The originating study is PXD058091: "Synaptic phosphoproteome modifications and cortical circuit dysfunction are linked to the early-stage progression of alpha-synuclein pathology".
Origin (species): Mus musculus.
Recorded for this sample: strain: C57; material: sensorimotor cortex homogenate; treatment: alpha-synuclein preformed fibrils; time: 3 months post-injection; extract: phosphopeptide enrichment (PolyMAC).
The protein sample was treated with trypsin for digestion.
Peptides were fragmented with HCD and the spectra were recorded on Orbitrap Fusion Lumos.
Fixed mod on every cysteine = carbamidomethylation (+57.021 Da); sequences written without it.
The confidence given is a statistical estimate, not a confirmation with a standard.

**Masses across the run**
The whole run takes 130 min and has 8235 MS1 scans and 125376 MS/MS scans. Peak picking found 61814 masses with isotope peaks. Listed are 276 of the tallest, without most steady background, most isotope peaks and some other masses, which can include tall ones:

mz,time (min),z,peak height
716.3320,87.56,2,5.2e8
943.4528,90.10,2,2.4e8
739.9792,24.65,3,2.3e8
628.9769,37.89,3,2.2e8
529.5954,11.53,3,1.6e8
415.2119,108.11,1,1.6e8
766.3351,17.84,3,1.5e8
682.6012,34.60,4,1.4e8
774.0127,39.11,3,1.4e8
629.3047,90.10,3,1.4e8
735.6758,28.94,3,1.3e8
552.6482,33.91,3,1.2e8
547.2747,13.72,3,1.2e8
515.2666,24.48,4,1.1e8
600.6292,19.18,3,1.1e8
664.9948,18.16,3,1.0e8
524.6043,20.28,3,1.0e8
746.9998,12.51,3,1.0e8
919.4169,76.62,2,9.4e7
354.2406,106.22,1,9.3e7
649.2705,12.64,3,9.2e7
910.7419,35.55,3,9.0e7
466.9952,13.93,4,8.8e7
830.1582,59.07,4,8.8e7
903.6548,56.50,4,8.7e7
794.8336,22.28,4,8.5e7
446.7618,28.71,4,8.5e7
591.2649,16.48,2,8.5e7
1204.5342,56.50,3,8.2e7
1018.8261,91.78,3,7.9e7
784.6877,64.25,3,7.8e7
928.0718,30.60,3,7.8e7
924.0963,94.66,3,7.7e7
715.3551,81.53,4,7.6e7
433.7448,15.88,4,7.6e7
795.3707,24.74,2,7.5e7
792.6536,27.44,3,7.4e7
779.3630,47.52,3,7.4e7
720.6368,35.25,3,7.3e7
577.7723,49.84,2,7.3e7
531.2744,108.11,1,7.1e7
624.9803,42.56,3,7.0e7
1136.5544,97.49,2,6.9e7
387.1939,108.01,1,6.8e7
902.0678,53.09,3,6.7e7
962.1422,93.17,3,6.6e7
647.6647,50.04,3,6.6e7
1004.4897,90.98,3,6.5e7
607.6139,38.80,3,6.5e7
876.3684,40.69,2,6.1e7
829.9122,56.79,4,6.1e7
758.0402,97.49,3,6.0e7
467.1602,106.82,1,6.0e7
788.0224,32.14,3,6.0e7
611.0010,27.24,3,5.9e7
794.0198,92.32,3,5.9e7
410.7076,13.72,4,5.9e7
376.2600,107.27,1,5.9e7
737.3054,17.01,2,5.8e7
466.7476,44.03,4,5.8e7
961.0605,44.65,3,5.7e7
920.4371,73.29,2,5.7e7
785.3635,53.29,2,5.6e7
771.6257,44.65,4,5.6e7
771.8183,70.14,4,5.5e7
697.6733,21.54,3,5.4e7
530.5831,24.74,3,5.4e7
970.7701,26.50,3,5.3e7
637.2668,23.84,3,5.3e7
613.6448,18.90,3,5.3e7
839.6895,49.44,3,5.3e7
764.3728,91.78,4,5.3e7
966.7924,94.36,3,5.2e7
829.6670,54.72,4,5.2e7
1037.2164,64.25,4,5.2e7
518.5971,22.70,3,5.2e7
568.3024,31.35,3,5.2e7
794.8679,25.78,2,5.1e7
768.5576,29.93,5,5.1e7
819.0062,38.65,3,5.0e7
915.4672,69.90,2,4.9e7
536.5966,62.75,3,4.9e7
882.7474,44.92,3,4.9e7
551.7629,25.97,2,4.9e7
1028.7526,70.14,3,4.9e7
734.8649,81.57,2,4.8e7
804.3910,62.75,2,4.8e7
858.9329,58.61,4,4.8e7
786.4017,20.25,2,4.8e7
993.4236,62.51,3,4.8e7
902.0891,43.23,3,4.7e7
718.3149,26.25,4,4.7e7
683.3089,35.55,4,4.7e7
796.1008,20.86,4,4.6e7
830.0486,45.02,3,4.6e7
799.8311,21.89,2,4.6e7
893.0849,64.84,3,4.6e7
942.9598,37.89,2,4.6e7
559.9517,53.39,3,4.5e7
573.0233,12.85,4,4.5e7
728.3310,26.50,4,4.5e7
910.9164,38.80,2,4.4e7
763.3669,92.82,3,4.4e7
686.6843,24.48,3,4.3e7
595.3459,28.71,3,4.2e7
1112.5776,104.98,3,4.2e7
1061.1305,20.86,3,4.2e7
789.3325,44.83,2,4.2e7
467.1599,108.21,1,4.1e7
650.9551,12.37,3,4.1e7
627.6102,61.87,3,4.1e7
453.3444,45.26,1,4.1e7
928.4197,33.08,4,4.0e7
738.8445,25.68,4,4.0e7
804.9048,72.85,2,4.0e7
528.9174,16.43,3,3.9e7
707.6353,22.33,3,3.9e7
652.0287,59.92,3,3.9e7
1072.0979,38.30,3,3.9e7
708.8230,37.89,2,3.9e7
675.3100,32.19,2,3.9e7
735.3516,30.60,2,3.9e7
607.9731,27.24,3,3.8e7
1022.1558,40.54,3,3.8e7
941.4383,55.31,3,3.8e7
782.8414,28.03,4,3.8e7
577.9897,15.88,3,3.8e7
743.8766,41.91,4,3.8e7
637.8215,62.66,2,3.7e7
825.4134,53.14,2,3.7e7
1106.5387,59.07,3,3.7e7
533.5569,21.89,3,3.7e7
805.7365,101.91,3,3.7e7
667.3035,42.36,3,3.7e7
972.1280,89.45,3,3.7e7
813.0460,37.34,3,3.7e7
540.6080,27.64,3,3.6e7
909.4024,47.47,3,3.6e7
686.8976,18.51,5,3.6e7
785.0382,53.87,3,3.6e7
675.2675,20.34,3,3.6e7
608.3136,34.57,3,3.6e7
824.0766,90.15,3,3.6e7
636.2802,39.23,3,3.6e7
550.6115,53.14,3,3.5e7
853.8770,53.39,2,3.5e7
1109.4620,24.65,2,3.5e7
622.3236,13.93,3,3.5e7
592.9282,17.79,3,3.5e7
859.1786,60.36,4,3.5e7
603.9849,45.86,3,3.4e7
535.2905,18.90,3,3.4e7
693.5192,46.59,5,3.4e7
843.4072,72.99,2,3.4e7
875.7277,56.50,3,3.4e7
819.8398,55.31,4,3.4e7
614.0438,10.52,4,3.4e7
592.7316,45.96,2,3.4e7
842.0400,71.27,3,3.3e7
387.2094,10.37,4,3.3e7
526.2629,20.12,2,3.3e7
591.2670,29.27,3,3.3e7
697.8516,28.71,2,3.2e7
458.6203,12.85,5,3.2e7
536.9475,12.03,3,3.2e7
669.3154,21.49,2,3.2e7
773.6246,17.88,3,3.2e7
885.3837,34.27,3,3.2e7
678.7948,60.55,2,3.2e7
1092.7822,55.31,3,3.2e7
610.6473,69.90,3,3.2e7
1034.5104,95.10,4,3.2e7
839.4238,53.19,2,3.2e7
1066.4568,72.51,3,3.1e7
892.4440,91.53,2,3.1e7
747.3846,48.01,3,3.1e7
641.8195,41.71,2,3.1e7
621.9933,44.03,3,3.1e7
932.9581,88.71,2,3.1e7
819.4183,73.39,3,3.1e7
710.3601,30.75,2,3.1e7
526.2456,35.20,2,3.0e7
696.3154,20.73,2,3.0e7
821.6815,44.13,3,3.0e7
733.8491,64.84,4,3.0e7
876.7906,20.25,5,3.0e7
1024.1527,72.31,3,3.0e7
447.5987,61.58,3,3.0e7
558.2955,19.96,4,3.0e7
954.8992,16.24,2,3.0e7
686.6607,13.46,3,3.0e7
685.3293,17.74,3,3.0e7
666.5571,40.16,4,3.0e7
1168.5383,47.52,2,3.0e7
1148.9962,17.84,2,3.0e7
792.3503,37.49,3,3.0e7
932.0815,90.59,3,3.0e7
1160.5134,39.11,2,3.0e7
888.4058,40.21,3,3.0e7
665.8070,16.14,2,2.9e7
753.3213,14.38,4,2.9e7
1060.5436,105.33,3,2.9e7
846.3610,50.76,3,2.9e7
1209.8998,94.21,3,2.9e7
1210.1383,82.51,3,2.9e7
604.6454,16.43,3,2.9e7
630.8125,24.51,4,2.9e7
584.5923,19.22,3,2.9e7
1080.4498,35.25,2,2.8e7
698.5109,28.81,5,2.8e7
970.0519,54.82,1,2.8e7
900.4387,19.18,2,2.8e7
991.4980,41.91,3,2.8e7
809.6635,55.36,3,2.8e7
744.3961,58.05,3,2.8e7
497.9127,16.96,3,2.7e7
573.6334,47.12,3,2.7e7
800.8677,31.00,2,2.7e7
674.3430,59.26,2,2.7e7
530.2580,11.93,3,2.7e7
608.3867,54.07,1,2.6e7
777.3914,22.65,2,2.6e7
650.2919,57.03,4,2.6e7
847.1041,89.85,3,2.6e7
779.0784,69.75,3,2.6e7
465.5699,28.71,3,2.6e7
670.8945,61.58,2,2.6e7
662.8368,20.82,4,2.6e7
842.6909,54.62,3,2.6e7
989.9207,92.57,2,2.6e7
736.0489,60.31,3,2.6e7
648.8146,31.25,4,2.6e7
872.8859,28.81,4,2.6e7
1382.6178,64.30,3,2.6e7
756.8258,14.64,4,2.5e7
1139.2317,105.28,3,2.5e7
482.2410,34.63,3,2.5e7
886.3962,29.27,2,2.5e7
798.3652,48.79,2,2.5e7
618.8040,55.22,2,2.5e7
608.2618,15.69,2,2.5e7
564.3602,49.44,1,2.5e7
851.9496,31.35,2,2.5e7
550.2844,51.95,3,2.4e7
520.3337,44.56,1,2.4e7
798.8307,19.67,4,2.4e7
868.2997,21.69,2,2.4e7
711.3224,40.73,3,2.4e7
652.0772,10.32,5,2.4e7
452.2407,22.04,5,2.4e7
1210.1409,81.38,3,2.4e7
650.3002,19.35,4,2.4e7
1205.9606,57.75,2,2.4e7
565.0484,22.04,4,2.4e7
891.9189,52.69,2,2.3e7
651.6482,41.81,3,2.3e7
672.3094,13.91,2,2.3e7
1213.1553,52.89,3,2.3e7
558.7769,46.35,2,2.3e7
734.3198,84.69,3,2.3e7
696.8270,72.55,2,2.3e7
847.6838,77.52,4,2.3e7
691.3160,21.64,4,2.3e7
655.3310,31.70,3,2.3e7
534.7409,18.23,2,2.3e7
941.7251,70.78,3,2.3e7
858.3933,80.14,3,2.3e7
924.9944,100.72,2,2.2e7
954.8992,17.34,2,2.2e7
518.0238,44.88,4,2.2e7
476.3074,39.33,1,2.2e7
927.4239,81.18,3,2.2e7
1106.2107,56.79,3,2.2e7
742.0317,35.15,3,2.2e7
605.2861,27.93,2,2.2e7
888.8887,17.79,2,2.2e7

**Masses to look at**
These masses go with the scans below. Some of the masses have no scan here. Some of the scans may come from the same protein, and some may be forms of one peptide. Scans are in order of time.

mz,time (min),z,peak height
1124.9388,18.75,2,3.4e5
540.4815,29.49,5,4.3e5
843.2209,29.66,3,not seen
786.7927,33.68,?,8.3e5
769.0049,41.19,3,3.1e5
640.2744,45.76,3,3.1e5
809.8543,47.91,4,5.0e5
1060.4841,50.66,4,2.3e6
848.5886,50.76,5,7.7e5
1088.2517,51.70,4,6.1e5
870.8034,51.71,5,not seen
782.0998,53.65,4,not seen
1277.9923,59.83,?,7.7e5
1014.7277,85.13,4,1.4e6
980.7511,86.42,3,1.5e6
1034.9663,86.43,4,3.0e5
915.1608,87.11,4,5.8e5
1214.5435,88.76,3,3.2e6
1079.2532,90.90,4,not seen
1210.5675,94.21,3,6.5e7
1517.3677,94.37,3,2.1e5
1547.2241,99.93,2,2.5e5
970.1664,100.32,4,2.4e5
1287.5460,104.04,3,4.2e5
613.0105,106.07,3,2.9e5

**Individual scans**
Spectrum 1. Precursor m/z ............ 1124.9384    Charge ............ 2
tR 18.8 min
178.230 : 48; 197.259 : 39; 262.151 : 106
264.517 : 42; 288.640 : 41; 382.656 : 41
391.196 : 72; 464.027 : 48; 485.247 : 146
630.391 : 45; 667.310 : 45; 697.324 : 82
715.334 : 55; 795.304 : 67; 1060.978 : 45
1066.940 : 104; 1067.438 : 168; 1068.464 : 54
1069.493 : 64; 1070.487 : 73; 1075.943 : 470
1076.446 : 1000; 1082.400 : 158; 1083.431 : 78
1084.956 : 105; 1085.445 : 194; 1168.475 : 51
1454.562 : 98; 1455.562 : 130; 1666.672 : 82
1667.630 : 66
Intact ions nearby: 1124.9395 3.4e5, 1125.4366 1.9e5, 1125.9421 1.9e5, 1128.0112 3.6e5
Annotation:
262.151,y2
391.196,y3
1082.400,y9
1454.562,y13
1666.672,y15
795.304,b7
485.247,b5-H3PO4
697.324,b7-H3PO4
1069.493,b11-H3PO4
1075.943,parent-H3PO4 2+
1076.446,parent-H3PO4 2+ iso1
1455.562,y13 iso1
Candidate: SATRS(+79.97)PDSGLDCGSEEEESR - 0.75; alternatively S(+79.97)ATRSPDSGLDCGSEEEESR - 0.05; alternatively SAT(+79.97)RSPDSGLDCGSEEEESR - 0.05
The peaks do not settle the modification site.

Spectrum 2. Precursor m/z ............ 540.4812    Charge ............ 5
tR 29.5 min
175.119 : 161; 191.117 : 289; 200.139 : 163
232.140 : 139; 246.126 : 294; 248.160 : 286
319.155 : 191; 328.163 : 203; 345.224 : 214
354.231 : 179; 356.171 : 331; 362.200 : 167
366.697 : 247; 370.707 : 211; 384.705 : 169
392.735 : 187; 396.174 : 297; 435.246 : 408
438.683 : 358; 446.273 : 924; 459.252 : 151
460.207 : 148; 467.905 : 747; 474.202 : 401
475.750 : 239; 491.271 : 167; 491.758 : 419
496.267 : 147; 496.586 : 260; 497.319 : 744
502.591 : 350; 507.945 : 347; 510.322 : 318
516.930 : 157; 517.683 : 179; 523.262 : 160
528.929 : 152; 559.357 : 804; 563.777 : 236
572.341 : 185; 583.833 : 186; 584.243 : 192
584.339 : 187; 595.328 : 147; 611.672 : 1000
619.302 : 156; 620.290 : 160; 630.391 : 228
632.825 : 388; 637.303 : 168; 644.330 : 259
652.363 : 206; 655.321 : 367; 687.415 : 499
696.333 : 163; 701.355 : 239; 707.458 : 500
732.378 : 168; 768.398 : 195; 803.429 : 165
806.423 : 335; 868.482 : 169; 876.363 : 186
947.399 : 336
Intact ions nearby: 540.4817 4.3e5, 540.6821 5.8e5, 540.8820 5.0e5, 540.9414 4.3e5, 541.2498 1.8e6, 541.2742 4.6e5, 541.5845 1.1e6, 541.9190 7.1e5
Annotation:
175.119,y1
497.319,y4
707.458,y6
354.231,y6 2+
510.322,y9 2+
644.330,y16 3+
655.321,b7
328.163,b7 2+
768.398,b8
384.705,b8 2+
868.482,y15-H3PO4 2+
637.303,b7-H2O
319.155,b7-H2O 2+
Candidate: KGGHSSTLPES(+79.97)FENKPSKPIPKPR - 0.85

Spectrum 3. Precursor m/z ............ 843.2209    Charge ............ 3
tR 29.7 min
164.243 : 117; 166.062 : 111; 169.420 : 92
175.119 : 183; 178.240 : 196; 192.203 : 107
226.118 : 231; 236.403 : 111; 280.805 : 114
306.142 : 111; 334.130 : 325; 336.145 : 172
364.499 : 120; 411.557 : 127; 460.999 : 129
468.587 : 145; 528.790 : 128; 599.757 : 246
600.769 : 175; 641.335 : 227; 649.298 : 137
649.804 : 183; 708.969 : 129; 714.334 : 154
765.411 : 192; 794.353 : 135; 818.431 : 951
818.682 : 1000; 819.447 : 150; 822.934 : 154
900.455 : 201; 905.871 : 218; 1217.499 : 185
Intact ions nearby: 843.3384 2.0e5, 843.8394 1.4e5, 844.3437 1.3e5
Annotation: no ion series assigned
Candidate: no reliable match

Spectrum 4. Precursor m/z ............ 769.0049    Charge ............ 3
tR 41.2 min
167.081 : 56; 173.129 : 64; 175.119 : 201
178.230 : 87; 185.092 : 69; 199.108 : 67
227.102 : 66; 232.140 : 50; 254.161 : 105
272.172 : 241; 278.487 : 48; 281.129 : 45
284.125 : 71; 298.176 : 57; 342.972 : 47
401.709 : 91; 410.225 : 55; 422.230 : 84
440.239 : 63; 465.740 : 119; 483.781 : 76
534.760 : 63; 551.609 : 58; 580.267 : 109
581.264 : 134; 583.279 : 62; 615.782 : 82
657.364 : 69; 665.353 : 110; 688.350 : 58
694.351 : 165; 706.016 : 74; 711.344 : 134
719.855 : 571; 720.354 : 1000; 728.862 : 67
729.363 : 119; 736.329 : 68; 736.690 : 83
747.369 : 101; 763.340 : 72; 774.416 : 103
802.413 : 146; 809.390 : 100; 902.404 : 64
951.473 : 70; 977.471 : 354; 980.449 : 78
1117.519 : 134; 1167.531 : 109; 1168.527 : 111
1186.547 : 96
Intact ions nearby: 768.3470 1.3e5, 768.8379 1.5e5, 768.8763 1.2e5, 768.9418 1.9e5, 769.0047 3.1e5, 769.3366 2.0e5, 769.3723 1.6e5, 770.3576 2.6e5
Annotation:
175.119,y1
232.140,y2
581.264,y5
694.351,y6
809.390,y7
977.471,y9
254.161,b2
440.239,b3
665.353,b5
802.413,b6
401.709,b6 2+
465.740,b7 2+
1117.519,y11-H3PO4
422.230,b3-H2O
580.267,b9-H3PO4 2+
615.782,b10-H3PO4 2+
774.416,a6
284.125,PAD internal
Candidate: RPWPQHQCS(+79.97)APADLGYEGR - 0.99

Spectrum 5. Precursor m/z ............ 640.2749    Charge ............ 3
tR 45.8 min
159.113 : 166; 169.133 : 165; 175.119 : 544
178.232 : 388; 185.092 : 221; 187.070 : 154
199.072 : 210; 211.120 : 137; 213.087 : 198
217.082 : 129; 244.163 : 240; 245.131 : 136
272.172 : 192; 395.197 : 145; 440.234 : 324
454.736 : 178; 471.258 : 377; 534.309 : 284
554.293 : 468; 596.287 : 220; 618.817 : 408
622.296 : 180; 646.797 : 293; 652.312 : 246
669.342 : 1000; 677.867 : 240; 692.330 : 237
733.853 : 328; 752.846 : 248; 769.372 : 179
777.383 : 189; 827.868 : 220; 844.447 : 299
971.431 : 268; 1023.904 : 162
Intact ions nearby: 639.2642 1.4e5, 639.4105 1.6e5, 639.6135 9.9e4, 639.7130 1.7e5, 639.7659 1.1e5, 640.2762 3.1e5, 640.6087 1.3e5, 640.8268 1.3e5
Annotation:
175.119,y1
440.234,y3
652.312,y5
554.293,y8 2+
618.817,y9 2+
669.342,y10 2+
733.853,y11 2+
777.383,y12 2+
199.072,b2
Candidate: (-17.03)-QSS(+79.97)SETELRWPDHQR - 0.80; alternatively (-17.03)-QS(+79.97)SSETELRWPDHQR - 0.10; alternatively (-17.03)-QSSS(+79.97)ETELRWPDHQR - 0.05
The peaks do not settle the modification site.

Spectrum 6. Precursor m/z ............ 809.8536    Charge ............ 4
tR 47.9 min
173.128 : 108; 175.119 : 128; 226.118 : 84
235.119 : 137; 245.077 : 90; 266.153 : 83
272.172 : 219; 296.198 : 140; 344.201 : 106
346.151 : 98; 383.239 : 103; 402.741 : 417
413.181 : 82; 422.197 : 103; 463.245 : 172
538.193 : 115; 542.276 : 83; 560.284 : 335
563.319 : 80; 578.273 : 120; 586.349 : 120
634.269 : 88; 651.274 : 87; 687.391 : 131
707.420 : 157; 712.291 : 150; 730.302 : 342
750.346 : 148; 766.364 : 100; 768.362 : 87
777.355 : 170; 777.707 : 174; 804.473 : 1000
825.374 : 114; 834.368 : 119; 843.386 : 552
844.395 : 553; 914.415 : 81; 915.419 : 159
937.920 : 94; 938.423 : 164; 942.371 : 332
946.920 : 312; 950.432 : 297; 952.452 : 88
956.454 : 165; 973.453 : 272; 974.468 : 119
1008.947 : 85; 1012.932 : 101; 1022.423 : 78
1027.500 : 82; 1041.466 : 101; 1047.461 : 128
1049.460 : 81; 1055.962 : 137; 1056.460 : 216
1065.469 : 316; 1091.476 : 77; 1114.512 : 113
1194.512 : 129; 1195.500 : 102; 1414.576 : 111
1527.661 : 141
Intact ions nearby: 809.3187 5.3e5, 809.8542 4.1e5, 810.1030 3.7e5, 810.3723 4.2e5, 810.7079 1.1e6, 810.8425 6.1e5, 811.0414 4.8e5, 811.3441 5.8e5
Annotation:
175.119,y1
463.245,y3
578.273,y4
950.432,y8
1065.469,y9
834.368,y14 2+
413.181,b4
730.302,b7
843.386,b8
422.197,b8 2+
956.454,b9
1027.500,b10
1194.512,b11
1047.461,y9-H2O
946.920,y17-H2O 2+
1055.962,y19-H3PO4 2+
1091.476,y20-H3PO4 2+
712.291,b7-H2O
825.374,b8-H2O
1012.932,b19-NH3 2+
844.395,b8 iso1
1056.460,y19-H3PO4 2+ iso1
Candidate: STHSSTELLAS(+79.97)MGSVDETKEN(+0.98)GSVEDKCR via the M+1 peak - 0.90

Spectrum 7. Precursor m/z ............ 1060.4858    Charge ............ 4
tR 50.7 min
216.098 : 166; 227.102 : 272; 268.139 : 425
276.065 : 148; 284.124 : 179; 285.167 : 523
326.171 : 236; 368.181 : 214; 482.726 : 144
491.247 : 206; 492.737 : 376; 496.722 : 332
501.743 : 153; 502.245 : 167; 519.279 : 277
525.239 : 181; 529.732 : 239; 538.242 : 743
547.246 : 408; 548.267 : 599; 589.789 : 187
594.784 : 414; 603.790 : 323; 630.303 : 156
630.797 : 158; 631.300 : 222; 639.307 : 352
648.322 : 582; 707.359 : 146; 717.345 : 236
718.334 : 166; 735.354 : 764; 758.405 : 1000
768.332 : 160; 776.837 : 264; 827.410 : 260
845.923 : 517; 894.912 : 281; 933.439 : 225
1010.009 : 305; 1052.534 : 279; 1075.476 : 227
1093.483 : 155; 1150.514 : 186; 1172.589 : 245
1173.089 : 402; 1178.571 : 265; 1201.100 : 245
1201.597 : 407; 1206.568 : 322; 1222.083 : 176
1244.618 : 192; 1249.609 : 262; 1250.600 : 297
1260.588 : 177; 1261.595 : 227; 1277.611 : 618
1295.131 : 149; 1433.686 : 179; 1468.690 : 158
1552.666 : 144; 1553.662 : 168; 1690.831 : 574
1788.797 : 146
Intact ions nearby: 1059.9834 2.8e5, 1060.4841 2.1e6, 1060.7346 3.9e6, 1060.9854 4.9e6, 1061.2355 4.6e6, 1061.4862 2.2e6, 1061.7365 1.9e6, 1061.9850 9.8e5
Annotation:
491.247,y4
548.267,y5
758.405,y7
1150.514,y10
1788.797,y15
894.912,y15 2+
285.167,b2
519.279,b4
648.322,b5
735.354,b6
368.181,b6 2+
496.722,b8 2+
1093.483,b9
547.246,b9 2+
1206.568,b10
603.790,b10 2+
1277.611,b11
639.307,b11 2+
1552.666,b13
776.837,b13 2+
1052.534,y10-H3PO4
1690.831,y15-H3PO4
845.923,y15-H3PO4 2+
1010.009,y18-H3PO4 2+
1172.589,y21-H3PO4 2+
1201.100,y22-H3PO4 2+
1244.618,y23-H3PO4 2+
1295.131,y24-H3PO4 2+
268.139,b2-NH3
631.300,b5-NH3
717.345,b6-H2O
718.334,b6-NH3
1075.476,b9-H2O
538.242,b9-H2O 2+
594.784,b10-H2O 2+
1260.588,b11-NH3
630.797,b11-NH3 2+
707.359,a6
1178.571,a10
1249.609,a11
216.098,SQ internal
227.102,PE internal
276.065,CD internal
284.124,GPE internal
326.171,PEV internal
1173.089,y21-H3PO4 2+ iso1
1201.597,y22-H3PO4 2+ iso1
1261.595,b11-NH3 iso1
1553.662,b13 iso1
Candidate: QRPHESPCTLACDTSGPEVSQIPCRPQPQS(+79.97)PLGSQEK - 0.98

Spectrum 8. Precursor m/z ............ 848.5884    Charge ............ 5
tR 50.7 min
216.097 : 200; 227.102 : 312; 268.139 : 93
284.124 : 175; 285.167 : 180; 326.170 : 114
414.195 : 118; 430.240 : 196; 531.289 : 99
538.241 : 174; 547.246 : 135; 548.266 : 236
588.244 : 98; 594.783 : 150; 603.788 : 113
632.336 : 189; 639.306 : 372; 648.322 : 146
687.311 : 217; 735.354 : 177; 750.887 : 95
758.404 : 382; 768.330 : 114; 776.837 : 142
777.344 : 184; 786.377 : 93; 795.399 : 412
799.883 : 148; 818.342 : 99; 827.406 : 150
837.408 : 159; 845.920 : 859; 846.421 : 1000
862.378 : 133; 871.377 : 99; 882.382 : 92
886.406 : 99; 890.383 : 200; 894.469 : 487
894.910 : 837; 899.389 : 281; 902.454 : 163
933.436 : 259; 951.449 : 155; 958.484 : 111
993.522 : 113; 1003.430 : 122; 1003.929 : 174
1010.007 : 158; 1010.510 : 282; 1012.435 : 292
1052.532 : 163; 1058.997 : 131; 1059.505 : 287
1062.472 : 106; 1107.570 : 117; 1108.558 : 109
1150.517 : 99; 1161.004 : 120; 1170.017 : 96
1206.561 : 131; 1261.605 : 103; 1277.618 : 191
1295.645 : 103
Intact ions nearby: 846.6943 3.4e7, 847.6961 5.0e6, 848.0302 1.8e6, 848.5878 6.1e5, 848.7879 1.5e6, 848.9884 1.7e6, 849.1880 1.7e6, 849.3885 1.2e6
Same neutral mass as scan 7, in a different charge state and at about the same time. The peaks in common include that scan's b10 2+, b11, b11 2+, b13 2+, y5, y7, y10 and y15 2+.
Annotation:
548.266,y5
758.404,y7
1150.517,y10
894.910,y15 2+
951.449,y16 2+
1058.997,y18 2+
285.167,b2
648.322,b5
735.354,b6
547.246,b9 2+
1206.561,b10
603.788,b10 2+
1277.618,b11
639.306,b11 2+
776.837,b13 2+
899.389,b16 2+
1012.435,b18 2+
1052.532,y10-H3PO4
845.920,y15-H3PO4 2+
902.454,y16-H3PO4 2+
1010.007,y18-H3PO4 2+
268.139,b2-NH3
538.241,b9-H2O 2+
594.783,b10-H2O 2+
768.330,b13-NH3 2+
890.383,b16-H2O 2+
1003.430,b18-H2O 2+
1003.929,b18-NH3 2+
1161.004,b21-NH3 2+
216.097,SQ internal
227.102,PE internal
284.124,GPE internal
326.170,PEV internal
414.195,PCR internal
777.344,b13 2+ iso1
846.421,y15-H3PO4 2+ iso1
1010.510,y18-H3PO4 2+ iso1
1059.505,y18 2+ iso1
Candidate: QRPHESPCTLACDTSGPEVSQIPCRPQPQS(+79.97)PLGSQEK - 0.90

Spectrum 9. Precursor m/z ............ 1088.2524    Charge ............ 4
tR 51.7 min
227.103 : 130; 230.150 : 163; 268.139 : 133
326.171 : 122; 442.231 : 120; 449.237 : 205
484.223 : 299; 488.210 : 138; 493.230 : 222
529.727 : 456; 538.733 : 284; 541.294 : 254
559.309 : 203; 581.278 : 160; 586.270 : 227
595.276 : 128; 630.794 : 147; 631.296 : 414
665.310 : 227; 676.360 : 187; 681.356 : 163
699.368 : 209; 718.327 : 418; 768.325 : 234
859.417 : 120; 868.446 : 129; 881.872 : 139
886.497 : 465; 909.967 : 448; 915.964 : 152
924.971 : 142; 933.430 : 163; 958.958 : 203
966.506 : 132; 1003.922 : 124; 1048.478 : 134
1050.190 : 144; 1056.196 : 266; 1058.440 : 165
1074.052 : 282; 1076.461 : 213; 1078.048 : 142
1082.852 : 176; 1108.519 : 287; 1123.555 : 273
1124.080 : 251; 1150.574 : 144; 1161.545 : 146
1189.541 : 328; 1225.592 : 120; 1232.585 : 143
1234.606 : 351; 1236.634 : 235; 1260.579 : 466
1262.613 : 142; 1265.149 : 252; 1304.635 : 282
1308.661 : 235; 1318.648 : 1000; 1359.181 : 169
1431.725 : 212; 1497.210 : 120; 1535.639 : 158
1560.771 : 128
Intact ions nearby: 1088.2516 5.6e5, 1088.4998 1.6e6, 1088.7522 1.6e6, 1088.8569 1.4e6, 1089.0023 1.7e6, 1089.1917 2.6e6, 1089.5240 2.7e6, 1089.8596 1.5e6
Annotation:
676.360,y6
886.497,y8
958.958,y16 2+
268.139,b2
631.296,b5
718.327,b6
488.210,b8 2+
1076.461,b9
538.733,b9 2+
1189.541,b10
595.276,b10 2+
1260.579,b11
630.794,b11 2+
1535.639,b13
768.325,b13 2+
1003.922,b18 2+
909.967,y16-H3PO4 2+
966.506,y17-H3PO4 2+
1074.052,y19-H3PO4 2+
1236.634,y22-H3PO4 2+
1265.149,y23-H3PO4 2+
1308.661,y24-H3PO4 2+
1359.181,y25-H3PO4 2+
1058.440,b9-H2O
529.727,b9-H2O 2+
586.270,b10-H2O 2+
881.872,b16-H2O 2+
1161.545,a10
1232.585,a11
227.103,PE internal
326.171,PEV internal
Candidate: (-17.03)-QRPHESPCTLACDTSGPEVSQIPCRPQPQS(+79.97)PLGSQEKK - 0.90

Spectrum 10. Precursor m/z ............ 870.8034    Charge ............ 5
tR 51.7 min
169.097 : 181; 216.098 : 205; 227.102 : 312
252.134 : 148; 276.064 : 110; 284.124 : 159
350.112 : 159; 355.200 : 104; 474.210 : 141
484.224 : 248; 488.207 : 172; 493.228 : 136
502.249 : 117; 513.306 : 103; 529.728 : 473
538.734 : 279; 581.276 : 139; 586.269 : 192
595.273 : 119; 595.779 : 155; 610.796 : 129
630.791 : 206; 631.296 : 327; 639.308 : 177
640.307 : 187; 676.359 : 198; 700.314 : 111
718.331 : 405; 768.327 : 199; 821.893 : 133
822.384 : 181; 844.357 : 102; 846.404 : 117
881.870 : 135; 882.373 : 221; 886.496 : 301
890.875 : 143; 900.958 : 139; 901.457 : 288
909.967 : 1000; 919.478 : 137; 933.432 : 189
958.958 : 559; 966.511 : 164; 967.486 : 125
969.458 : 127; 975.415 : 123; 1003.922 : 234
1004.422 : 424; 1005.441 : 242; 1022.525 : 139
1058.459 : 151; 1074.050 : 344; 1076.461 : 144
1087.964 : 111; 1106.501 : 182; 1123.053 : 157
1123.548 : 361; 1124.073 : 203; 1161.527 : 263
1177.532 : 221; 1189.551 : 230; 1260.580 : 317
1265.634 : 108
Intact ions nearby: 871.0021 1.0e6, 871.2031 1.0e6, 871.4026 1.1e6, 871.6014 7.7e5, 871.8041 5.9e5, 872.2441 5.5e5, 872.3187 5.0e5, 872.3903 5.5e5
The same neutral mass as scan 9, at another charge and at about the same time. Recurring here: scan 9's b10 2+, b11, b11 2+, b13 2+, b18 2+, y6, y8 and y16 2+.
Annotation:
676.359,y6
886.496,y8
958.958,y16 2+
1123.053,y19 2+
502.249,b4
631.296,b5
718.331,b6
975.415,b8
488.207,b8 2+
1076.461,b9
538.734,b9 2+
1189.551,b10
595.273,b10 2+
1260.580,b11
630.791,b11 2+
474.210,b12 3+
768.327,b13 2+
890.875,b16 2+
1003.922,b18 2+
821.893,y14-NH3 2+
909.967,y16-H3PO4 2+
966.511,y17-H3PO4 2+
1074.050,y19-H3PO4 2+
700.314,b6-H2O
1058.459,b9-H2O
529.728,b9-H2O 2+
586.269,b10-H2O 2+
881.870,b16-H2O 2+
882.373,b16-NH3 2+
1087.964,b20-H2O 2+
216.098,SQ internal
227.102,PE internal
276.064,CD internal
284.124,GPE internal
355.200,PLGS internal
639.308,PCRPQ internal
595.779,b10 2+ iso1
1004.422,b18 2+ iso1
1123.548,y19 2+ iso1
Candidate: (-17.03)-QRPHESPCTLACDTSGPEVSQIPCRPQPQS(+79.97)PLGSQEKK - 0.90

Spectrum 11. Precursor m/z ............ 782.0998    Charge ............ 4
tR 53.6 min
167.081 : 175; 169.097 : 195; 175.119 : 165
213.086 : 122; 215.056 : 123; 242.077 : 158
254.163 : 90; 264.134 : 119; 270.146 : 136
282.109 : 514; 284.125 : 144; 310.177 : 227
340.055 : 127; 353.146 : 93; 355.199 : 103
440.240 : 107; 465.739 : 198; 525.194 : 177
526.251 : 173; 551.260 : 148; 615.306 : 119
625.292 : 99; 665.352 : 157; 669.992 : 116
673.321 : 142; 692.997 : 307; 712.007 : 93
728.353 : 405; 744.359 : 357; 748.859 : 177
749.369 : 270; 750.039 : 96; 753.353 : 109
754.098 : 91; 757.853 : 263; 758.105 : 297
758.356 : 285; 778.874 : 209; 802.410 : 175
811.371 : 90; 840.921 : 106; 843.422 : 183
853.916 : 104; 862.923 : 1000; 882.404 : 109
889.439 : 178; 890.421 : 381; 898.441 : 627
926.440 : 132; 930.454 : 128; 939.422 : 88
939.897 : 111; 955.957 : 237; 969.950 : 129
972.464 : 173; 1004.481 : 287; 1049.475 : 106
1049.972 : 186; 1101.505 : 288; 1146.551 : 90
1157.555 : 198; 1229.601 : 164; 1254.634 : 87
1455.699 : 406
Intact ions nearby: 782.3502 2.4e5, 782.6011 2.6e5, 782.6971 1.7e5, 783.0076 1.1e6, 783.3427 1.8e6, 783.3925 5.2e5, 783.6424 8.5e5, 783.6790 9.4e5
Annotation:
175.119,y1
939.422,y16 2+
254.163,b2
440.240,b3
665.352,b5
802.410,b6
930.454,b7
465.739,b7 2+
673.321,b11 2+
748.859,y13-H3PO4 2+
890.421,y16-H3PO4 2+
1049.475,y19-H3PO4 2+
1049.972,y19-H3PO4 2+ iso1
Candidate: RPWPQHQCSAPADLGYEGRVDS(+79.97)FTDR - 0.45; alternatively RPWPQHQCSAPADLGYEGRVDSFT(+79.97)DR - 0.20; alternatively RPWPQHQCS(+79.97)APADLGYEGRVDSFTDR - 0.20; alternatively RPWPQHQCSAPADLGY(+79.97)EGRVDSFTDR - 0.05
The peaks do not settle the modification site.

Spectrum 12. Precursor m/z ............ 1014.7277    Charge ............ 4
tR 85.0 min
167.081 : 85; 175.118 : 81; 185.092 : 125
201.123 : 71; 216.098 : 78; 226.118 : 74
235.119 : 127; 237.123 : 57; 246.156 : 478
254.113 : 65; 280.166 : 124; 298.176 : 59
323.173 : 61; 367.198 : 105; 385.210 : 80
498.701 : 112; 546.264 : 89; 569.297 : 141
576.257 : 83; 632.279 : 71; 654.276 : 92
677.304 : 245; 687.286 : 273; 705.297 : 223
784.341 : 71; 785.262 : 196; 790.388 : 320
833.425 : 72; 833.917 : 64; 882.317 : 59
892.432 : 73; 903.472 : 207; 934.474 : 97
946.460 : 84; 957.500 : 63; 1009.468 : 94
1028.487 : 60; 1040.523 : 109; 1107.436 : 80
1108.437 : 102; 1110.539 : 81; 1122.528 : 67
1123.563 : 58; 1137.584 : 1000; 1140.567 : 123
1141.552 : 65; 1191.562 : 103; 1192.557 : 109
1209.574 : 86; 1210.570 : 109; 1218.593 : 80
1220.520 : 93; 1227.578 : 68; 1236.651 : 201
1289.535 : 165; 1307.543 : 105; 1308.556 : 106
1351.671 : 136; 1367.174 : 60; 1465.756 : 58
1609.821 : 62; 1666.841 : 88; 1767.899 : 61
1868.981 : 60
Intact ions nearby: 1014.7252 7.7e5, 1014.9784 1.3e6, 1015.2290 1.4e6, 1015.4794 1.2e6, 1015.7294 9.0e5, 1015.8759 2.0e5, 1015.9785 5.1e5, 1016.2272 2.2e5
Annotation:
175.118,y1
246.156,y2
546.264,y5
677.304,y6
790.388,y7
903.472,y8
1040.523,y9
1137.584,y10
569.297,y10 2+
1236.651,y11
1351.671,y12
833.425,y16 2+
934.474,y18 2+
705.297,b7-H3PO4
785.262,b7-H2O
882.317,b8-H2O
1107.436,b10-H2O
1220.520,b11-H2O
1227.578,b12-H3PO4
1307.543,b12-H2O
654.276,b12-H2O 2+
167.081,SP-H2O internal
185.092,SP internal
201.123,LS internal
216.098,SQ internal
226.118,PQ internal
235.119,PH internal
280.166,LSP-H2O internal
298.176,LSP internal
323.173,PPQ internal
385.210,LSPS internal
1108.437,b10-H2O iso1
1308.556,b12-H2O iso1
Candidate: EPS(+79.97)GNHTPPQLSPSLSQSTYTTGGSLDVPHIIMQGDAR - 0.65; alternatively EPSGNHT(+79.97)PPQLSPSLSQSTYTTGGSLDVPHIIMQGDAR - 0.25
The peaks do not settle the modification site.

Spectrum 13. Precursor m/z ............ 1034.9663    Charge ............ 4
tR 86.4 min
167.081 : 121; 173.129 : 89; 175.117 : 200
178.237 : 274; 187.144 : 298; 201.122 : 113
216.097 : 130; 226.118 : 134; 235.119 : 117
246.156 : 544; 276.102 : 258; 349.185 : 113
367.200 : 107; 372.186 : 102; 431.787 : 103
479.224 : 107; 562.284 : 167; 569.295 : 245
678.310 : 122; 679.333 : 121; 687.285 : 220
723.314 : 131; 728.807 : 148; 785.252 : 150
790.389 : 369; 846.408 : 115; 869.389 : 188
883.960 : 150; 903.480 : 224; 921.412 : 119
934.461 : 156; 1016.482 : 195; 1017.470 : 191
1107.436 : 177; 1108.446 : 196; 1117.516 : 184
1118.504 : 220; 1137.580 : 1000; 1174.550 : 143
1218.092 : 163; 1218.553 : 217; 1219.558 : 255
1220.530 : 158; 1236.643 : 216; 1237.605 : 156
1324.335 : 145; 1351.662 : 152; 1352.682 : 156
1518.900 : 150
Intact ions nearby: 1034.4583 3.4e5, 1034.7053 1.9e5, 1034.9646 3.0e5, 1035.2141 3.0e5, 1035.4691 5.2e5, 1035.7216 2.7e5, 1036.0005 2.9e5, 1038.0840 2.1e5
Annotation:
175.117,y1
246.156,y2
790.389,y7
903.480,y8
1137.580,y10
569.295,y10 2+
1236.643,y11
1351.662,y12
883.960,y17 2+
934.461,y18 2+
785.252,b7-H2O
1107.436,b10-H2O
1220.530,b11-H2O
216.097,TGG internal
1108.446,b10-H2O iso1
Candidate: EPSGNHT(+79.97)PPQLS(+79.97)PSLSQSTYTTGGSLDVPHIIMQGDAR via the M+1 peak - 0.05; alternatively EPSGNHTPPQLS(+79.97)PSLSQS(+79.97)TYTTGGSLDVPHIIMQGDAR via the M+1 peak - 0.05; alternatively EPSGNHTPPQLS(+79.97)PSLS(+79.97)QSTYTTGGSLDVPHIIMQGDAR via the M+1 peak - 0.05; alternatively EPS(+79.97)GNHT(+79.97)PPQLSPSLSQSTYTTGGSLDVPHIIMQGDAR via the M+1 peak - 0.05
The peaks do not settle the modification site.

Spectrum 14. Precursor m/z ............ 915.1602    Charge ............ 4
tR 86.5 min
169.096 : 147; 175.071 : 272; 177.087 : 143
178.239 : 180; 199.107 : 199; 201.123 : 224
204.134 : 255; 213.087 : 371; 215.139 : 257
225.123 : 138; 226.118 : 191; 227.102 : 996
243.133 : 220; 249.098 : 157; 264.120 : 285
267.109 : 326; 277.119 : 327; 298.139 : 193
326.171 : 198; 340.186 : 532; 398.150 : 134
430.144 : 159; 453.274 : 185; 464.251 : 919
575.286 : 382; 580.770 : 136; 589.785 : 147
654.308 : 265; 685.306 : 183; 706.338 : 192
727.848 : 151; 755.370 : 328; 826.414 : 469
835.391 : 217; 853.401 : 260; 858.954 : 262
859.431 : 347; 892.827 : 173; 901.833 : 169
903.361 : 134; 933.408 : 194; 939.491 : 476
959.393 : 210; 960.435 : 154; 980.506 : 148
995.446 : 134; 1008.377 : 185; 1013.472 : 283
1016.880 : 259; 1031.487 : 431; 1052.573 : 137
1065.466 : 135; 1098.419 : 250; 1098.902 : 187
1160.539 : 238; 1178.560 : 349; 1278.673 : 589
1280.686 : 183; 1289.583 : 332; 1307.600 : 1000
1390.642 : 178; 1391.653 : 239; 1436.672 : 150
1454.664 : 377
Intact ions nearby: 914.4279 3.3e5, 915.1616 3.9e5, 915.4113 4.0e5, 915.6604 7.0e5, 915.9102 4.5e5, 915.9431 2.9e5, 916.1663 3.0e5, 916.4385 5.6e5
Annotation:
204.134,y2
464.251,y4
755.370,y6
826.414,y7
939.491,y8
1052.573,y9
1278.673,y11
267.109,b2
398.150,b3
1016.880,b17 2+
1098.419,b18 2+
1065.466,b27 3+
575.286,y5-NH3
249.098,b2-H2O
901.833,b15-H2O 2+
1008.377,b17-NH3 2+
298.139,APE internal
340.186,PEI internal
453.274,PEII internal
Candidate: EHMM(+15.99)DGVTTRTFCGT(+79.97)PDYIAPEIIAYQPYGK - 0.25; alternatively EHMM(+15.99)DGVTTRTFCGTPDY(+79.97)IAPEIIAYQPYGK - 0.20; alternatively EHMM(+15.99)DGVT(+79.97)TRTFCGTPDYIAPEIIAYQPYGK - 0.20; alternatively EHMM(+15.99)DGVTT(+79.97)RTFCGTPDYIAPEIIAYQPYGK - 0.10
The peaks do not settle the modification site.
Further peaks fit a co-eluting peptide: ELTEEKETAFEFLSSA, charge 2, m/z 915.94; its peaks: y2 177.087, b2 243.133, y3 264.120, b9 1031.487, b10 1178.560, b11 1307.600, b12 1454.664

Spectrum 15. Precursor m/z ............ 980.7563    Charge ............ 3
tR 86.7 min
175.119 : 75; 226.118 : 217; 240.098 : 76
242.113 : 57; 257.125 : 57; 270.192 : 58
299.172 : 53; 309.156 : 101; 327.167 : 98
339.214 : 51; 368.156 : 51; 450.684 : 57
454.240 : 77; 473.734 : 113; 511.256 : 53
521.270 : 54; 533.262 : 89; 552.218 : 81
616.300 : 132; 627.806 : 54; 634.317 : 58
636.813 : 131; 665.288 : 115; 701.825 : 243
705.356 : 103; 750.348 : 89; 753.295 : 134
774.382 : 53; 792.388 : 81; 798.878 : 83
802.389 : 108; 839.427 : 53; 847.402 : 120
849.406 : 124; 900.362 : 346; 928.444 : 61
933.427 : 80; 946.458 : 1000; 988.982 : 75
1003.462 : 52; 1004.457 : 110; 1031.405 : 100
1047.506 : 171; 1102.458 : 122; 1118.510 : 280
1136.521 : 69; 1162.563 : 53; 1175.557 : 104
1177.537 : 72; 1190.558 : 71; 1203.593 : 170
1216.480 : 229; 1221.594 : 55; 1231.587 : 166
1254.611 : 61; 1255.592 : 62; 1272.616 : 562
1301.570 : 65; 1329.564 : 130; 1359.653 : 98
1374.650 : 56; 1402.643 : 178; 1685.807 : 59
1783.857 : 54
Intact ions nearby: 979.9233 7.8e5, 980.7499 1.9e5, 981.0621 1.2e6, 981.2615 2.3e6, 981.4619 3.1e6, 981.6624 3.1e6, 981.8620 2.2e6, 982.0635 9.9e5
Annotation:
175.119,y1
634.317,y5
1254.611,y10
627.806,y10 2+
750.348,y13 2+
798.878,y14 2+
309.156,y5-NH3 2+
847.402,y15-NH3 2+
Candidate: NGAT(+79.97)QLMS(+79.97)GPLNPGTSLS(+79.97)PSRSESRR - 0.25; alternatively NGAT(+79.97)QLMS(+79.97)GPLNPGTSLSPS(+79.97)RSESRR - 0.10; alternatively NGAT(+79.97)QLMS(+79.97)GPLNPGTSLSPSRSES(+79.97)RR - 0.05; alternatively NGAT(+79.97)QLMS(+79.97)GPLNPGTSLSPSRS(+79.97)ESRR - 0.05
The peaks do not settle the modification site.

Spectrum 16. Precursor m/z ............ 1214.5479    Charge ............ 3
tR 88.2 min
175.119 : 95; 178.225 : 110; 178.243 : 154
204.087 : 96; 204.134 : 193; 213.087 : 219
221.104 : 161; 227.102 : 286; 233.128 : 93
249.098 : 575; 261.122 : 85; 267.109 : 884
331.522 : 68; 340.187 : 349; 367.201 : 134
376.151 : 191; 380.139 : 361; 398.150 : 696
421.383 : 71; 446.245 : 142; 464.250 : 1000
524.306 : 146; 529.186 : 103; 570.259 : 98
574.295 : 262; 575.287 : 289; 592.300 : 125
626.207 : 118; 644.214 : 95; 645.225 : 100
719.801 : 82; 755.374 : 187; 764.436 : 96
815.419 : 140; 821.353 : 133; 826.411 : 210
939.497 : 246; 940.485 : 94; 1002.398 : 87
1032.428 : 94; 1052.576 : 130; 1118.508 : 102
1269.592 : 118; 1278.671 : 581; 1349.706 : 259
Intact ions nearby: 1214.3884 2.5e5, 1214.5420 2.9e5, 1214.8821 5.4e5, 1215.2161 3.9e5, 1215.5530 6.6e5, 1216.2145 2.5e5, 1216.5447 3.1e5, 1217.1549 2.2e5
Annotation:
204.134,y2
367.201,y3
464.250,y4
592.300,y5
755.374,y6
826.411,y7
939.497,y8
1052.576,y9
1278.671,y11
1349.706,y12
1118.508,y19 2+
267.109,b2
398.150,b3
529.186,b4
644.214,b5
1002.398,b9
575.287,y5-NH3
249.098,b2-H2O
380.139,b3-H2O
626.207,b5-H2O
213.087,PD internal
227.102,PE internal
233.128,PY-CO internal
261.122,PY internal
340.187,PEI internal
376.151,PDY internal
524.306,PEIIA internal
Candidate: EHMMDGVTTRTFCGT(+79.97)PDYIAPEIIAYQPYGK - 0.75; alternatively EHMMDGVTTRT(+79.97)FCGTPDYIAPEIIAYQPYGK - 0.10; alternatively EHMMDGVT(+79.97)TRTFCGTPDYIAPEIIAYQPYGK - 0.05
The peaks do not settle the modification site.

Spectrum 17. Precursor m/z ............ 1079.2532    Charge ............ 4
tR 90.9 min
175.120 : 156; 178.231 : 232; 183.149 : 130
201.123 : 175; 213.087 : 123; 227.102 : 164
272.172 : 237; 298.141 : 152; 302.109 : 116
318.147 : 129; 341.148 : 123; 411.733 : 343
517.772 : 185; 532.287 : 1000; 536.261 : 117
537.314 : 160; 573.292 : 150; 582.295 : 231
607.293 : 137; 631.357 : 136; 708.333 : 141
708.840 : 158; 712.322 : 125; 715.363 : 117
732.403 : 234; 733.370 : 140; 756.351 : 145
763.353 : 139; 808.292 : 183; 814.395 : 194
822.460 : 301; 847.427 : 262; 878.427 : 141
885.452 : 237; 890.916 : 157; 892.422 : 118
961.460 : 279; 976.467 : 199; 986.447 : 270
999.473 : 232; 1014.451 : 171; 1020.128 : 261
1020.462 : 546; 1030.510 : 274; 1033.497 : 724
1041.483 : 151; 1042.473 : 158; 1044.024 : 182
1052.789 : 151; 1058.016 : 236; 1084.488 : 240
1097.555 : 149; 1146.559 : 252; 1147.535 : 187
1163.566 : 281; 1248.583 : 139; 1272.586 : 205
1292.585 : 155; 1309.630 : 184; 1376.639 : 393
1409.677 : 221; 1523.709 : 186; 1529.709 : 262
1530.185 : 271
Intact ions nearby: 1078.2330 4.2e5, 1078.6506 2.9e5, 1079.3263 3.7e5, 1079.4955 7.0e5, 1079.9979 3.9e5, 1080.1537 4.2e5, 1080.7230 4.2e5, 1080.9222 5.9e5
Annotation:
175.120,y1
272.172,y2
532.287,y4
631.357,y5
732.403,y6
847.427,y7
976.467,y8
1033.497,y9
1376.639,y12
1523.709,b13
890.916,b16 2+
1084.488,b20 2+
1248.583,b24 2+
298.141,b3-H2O
885.452,b8-H3PO4
1292.585,b11-NH3
Candidate: DSILHLHS(+79.97)PTQVDSGITDNGGGTLDVNIDDIGEDTVPYPR via the M+1 peak - 0.55; alternatively DS(+79.97)ILHLHSPTQVDSGITDNGGGTLDVNIDDIGEDTVPYPR via the M+1 peak - 0.15
The peaks do not settle the modification site.

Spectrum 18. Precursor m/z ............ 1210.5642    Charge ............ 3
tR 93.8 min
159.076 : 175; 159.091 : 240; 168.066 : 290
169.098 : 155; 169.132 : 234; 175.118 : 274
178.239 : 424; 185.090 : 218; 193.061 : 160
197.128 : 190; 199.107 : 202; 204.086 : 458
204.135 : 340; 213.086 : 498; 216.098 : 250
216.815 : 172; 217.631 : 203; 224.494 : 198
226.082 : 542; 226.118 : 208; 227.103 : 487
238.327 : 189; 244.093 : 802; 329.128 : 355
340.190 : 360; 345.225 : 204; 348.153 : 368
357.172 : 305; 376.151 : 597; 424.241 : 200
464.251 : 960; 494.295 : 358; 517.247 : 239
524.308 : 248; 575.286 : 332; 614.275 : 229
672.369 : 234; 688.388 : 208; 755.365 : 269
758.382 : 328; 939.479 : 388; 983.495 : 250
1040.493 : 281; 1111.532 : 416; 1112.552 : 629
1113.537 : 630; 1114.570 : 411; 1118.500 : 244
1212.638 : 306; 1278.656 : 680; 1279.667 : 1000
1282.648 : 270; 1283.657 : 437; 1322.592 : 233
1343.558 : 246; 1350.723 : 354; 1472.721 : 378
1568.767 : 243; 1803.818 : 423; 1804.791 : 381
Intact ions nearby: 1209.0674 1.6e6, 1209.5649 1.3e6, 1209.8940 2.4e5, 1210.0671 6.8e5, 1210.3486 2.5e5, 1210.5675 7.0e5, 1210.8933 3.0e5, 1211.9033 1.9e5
Annotation:
204.135,y2
464.251,y4
755.365,y6
939.479,y8
1278.656,y11
1118.500,y19 2+
244.093,b2
357.172,b3
575.286,y5-NH3
1803.818,y15-NH3
226.082,b2-H2O
216.098,a2
524.308,PEIIA internal
159.091,immonium W
1279.667,y11 iso1
Candidate: ENIWDGVTTKTFCGTPDY(+79.97)IAPEIIAYQPYGK via the M+2 peak - 0.55; alternatively ENIWDGVTTKTFCGT(+79.97)PDYIAPEIIAYQPYGK via the M+2 peak - 0.25
The peaks do not settle the modification site.

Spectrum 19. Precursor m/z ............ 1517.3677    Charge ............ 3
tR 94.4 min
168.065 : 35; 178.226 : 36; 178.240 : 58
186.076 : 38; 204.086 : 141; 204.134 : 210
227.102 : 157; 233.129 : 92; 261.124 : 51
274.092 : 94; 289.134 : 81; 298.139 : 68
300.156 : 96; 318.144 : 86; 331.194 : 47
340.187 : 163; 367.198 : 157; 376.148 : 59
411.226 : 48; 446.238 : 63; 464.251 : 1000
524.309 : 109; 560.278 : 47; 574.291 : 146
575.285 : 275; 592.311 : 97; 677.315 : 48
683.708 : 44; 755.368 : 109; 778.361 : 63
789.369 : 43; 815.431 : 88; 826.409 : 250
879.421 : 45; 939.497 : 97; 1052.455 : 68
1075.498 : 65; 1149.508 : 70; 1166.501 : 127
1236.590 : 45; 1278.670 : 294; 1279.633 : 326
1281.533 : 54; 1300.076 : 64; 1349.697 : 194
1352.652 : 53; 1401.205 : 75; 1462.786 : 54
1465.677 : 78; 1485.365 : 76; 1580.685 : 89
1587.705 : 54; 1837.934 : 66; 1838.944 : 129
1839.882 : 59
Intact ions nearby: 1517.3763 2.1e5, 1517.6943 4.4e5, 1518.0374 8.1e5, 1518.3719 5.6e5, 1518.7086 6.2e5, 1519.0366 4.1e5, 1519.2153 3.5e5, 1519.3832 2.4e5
Annotation:
204.134,y2
367.198,y3
464.251,y4
592.311,y5
755.368,y6
826.409,y7
939.497,y8
1278.670,y11
1349.697,y12
1462.786,y13
1837.934,y16
300.156,b3
1052.455,b9
1166.501,b10
1465.677,b12
1580.685,b13
446.238,y4-H2O
575.285,y5-NH3
1075.498,b19-H2O 2+
1587.705,b28-H3PO4 2+
227.102,PE internal
233.129,PY-CO internal
261.124,PY internal
289.134,CK internal
298.139,APE internal
318.144,PYG internal
340.187,PEI internal
376.148,PDY internal
411.226,IAPE internal
524.309,PEIIA internal
1838.944,y16 iso1
Candidate: IADFGMCKENIWDGVTTKTFCGT(+79.97)PDYIAPEIIAYQPYGK - 0.40; alternatively IADFGMCKENIWDGVTTKT(+79.97)FCGTPDYIAPEIIAYQPYGK - 0.15; alternatively IADFGMCKENIWDGVT(+79.97)TKTFCGTPDYIAPEIIAYQPYGK - 0.15; alternatively IADFGMCKENIWDGVTT(+79.97)KTFCGTPDYIAPEIIAYQPYGK - 0.15
The peaks do not settle the modification site.

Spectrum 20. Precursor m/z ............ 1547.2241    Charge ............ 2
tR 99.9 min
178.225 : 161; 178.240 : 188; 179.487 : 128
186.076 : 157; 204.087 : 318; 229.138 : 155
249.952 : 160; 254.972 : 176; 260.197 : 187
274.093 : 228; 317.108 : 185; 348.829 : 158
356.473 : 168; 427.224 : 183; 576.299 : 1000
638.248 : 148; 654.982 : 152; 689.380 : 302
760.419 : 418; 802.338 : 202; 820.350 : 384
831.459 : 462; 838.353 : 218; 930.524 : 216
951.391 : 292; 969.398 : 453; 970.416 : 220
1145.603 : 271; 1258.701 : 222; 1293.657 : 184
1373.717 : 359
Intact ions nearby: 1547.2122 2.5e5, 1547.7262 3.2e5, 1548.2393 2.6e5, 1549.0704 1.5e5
Annotation:
260.197,y2
576.299,y5
689.380,y6
760.419,y7
831.459,y8
930.524,y9
1145.603,y11
1258.701,y12
1373.717,y13
638.248,b7-H3PO4
838.353,b9-H3PO4
969.398,b10-H3PO4
317.108,SND internal
Candidate: S(+79.97)YSSSSGSLMPSLENLDLSQVAAISNDLK - 0.20; alternatively SYSSS(+79.97)SGSLMPSLENLDLSQVAAISNDLK - 0.15; alternatively SYSSSS(+79.97)GSLMPSLENLDLSQVAAISNDLK - 0.15; alternatively SYSS(+79.97)SSGSLMPSLENLDLSQVAAISNDLK - 0.15
The peaks do not settle the modification site.

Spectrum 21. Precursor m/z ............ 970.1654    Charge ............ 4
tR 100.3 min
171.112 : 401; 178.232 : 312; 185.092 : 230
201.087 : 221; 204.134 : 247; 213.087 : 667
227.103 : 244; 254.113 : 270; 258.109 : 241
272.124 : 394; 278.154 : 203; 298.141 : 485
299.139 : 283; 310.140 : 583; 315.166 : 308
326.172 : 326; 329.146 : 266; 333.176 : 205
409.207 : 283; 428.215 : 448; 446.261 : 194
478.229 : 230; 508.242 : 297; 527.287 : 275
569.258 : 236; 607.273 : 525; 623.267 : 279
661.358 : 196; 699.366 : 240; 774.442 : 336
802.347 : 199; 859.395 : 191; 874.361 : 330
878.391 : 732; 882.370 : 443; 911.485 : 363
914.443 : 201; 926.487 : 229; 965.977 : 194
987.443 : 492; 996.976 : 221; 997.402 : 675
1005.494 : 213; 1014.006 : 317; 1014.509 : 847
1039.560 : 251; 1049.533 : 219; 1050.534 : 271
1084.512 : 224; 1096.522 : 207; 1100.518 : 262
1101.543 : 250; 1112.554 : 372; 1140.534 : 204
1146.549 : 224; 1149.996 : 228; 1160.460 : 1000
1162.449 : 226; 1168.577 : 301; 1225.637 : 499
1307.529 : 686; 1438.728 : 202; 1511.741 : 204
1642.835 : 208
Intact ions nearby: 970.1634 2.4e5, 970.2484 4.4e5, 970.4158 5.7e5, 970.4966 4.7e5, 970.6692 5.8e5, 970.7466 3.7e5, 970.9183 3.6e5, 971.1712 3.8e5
Annotation:
278.154,y2
508.242,y4
623.267,y5
882.370,y7
997.402,y8
1160.460,y9
1307.529,y10
428.215,b4
874.361,b8
987.443,b9
1100.518,b10
272.124,VGD internal
298.141,PAE internal
310.140,PPD internal
478.229,PPDPA internal
569.258,PAEVGD internal
607.273,PPDPAE internal
Candidate: QGLEAMDEILSS(+79.97)PEPPDPAEVGDLFYDCVDTEMK - 0.70; alternatively QGLEAMDEILS(+79.97)SPEPPDPAEVGDLFYDCVDTEMK - 0.20
The peaks do not settle the modification site.
Further peaks fit a co-eluting peptide: VAEQVGIDKGDIPDLTQAPSSLMETLEQHLNTLEGK, charge 4, m/z 970.00; its peaks: b2 171.112, y2 204.134, y3 333.176, y4 446.261, y9 1039.560, b11 1112.554, b12 1225.637

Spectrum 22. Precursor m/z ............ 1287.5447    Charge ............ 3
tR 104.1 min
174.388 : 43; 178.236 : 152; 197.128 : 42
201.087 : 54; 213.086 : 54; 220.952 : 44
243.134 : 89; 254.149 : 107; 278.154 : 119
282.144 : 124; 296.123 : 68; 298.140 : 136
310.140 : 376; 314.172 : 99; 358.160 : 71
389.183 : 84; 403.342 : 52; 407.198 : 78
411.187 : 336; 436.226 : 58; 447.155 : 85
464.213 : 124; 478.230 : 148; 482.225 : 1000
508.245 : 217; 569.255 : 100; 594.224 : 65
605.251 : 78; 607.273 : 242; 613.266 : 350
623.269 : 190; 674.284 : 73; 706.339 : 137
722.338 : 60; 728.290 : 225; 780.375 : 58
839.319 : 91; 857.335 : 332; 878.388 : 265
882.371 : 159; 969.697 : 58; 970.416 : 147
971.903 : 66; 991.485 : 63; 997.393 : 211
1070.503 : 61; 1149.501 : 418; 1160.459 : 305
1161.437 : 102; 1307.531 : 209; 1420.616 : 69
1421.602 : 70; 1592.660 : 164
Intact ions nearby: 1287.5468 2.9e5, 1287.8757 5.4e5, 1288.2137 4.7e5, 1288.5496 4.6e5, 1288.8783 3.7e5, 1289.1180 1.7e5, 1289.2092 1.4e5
Annotation:
278.154,y2
407.198,y3
508.245,y4
623.269,y5
722.338,y6
882.371,y7
997.393,y8
1160.459,y9
1307.531,y10
1420.616,y11
1592.660,y13
1149.501,y20 2+
282.144,b3
411.187,b4
482.225,b5
613.266,b6
728.290,b7
857.335,b8
970.416,b9
389.183,y3-H2O
464.213,b5-H2O
839.319,b8-H2O
254.149,a3
201.087,EA internal
213.086,PD internal
243.134,LE internal
298.140,PAE internal
310.140,PPD internal
314.172,LEA internal
358.160,DEI internal
447.155,EAMD internal
478.230,PPDPA internal
569.255,PAEVGD internal
607.273,PPDPAE internal
Candidate: (-17.03)-QGLEAMDEILSS(+79.97)PEPPDPAEVGDLFYDCVDTEMK - 0.80; alternatively (-17.03)-QGLEAMDEILS(+79.97)SPEPPDPAEVGDLFYDCVDTEMK - 0.20
The peaks do not settle the modification site.

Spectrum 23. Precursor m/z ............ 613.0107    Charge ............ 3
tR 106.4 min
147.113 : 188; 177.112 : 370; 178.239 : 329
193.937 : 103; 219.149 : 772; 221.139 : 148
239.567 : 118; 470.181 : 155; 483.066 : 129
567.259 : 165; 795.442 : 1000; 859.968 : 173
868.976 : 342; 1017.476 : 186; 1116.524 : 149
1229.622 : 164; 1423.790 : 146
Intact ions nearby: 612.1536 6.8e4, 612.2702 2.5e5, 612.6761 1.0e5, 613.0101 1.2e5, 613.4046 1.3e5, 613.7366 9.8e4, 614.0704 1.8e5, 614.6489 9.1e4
Annotation: no ion series assigned
Candidate: no peptide assigned

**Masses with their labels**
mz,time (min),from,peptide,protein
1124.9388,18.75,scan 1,SATRS(+79.97)PDSGLDCGSEEEESR (site uncertain),Rimbp2
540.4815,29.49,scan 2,KGGHSSTLPES(+79.97)FENKPSKPIPKPR,Anks1b
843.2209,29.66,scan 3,unassigned,-
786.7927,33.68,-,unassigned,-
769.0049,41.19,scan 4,RPWPQHQCS(+79.97)APADLGYEGR,Ppm1e
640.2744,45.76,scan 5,(-17.03)-QSS(+79.97)SETELRWPDHQR (site uncertain),Arpp21
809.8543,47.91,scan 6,STHSSTELLAS(+79.97)MGSVDETKEN(+0.98)GSVEDKCR via the M+1 peak,Btbd8
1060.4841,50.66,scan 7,QRPHESPCTLACDTSGPEVSQIPCRPQPQS(+79.97)PLGSQEK,Btbd8
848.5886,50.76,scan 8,QRPHESPCTLACDTSGPEVSQIPCRPQPQS(+79.97)PLGSQEK,Btbd8
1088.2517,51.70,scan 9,(-17.03)-QRPHESPCTLACDTSGPEVSQIPCRPQPQS(+79.97)PLGSQEKK,Btbd8
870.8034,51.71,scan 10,(-17.03)-QRPHESPCTLACDTSGPEVSQIPCRPQPQS(+79.97)PLGSQEKK,Btbd8
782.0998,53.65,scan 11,RPWPQHQCSAPADLGYEGRVDS(+79.97)FTDR (site uncertain),Ppm1e
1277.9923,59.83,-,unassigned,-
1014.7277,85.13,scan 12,EPS(+79.97)GNHTPPQLSPSLSQSTYTTGGSLDVPHIIMQGDAR (site uncertain),Anks1b
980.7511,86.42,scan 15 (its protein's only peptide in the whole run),NGAT(+79.97)QLMS(+79.97)GPLNPGTSLS(+79.97)PSRSESRR (only a guess),"H19, if the peptide is right (rests on one peptide)"
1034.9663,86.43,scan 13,EPSGNHT(+79.97)PPQLS(+79.97)PSLSQSTYTTGGSLDVPHIIMQGDAR via the M+1 peak (only a guess),"Anks1b, if the peptide is right"
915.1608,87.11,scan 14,EHMM(+15.99)DGVTTRTFCGT(+79.97)PDYIAPEIIAYQPYGK (only a guess),"a variant or close relative of Prkcb, if the peptide is right"
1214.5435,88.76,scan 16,EHMMDGVTTRTFCGT(+79.97)PDYIAPEIIAYQPYGK (site uncertain),a variant or close relative of Prkcb
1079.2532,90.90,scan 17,DSILHLHS(+79.97)PTQVDSGITDNGGGTLDVNIDDIGEDTVPYPR via the M+1 peak (uncertain),"Rimbp2, if the peptide is right"
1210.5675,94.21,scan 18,ENIWDGVTTKTFCGTPDY(+79.97)IAPEIIAYQPYGK via the M+2 peak (uncertain),"Prkcb, if the peptide is right"
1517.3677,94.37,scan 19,IADFGMCKENIWDGVTTKTFCGT(+79.97)PDYIAPEIIAYQPYGK (site uncertain),Prkcb
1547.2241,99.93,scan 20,S(+79.97)YSSSSGSLMPSLENLDLSQVAAISNDLK (only a guess),"Nefl, if the peptide is right"
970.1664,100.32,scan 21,QGLEAMDEILSS(+79.97)PEPPDPAEVGDLFYDCVDTEMK (site uncertain),Scrn1
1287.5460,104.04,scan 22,(-17.03)-QGLEAMDEILSS(+79.97)PEPPDPAEVGDLFYDCVDTEMK (site uncertain),Scrn1
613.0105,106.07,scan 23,unassigned,-

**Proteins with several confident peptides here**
- Scans 2 and 12: 2 peptides of Ankyrin repeat and sterile alpha motif domain-containing protein 1B (Anks1b, Q8BIZ1). These scans cover residues 962-999 and 1193-1216 of its 1259 residues. Scan 13 may belong here too.
- Scans 4 and 11: 2 peptides of Protein phosphatase 1E (Ppm1e, Q80TL0). These scans cover residues 524-549 of its 749 residues.
- Scans 6, 7, 8, 9 and 10: 3 peptides of BTB/POZ domain-containing protein 8 (Btbd8, D3YUB6). These scans cover residues 719-747 and 964-1001 of its 1751 residues.
- Scans 16 and 19: 2 peptides of Protein kinase C beta type (Prkcb, P68404) or of its close relatives. Scans 14 and 18 may belong here too.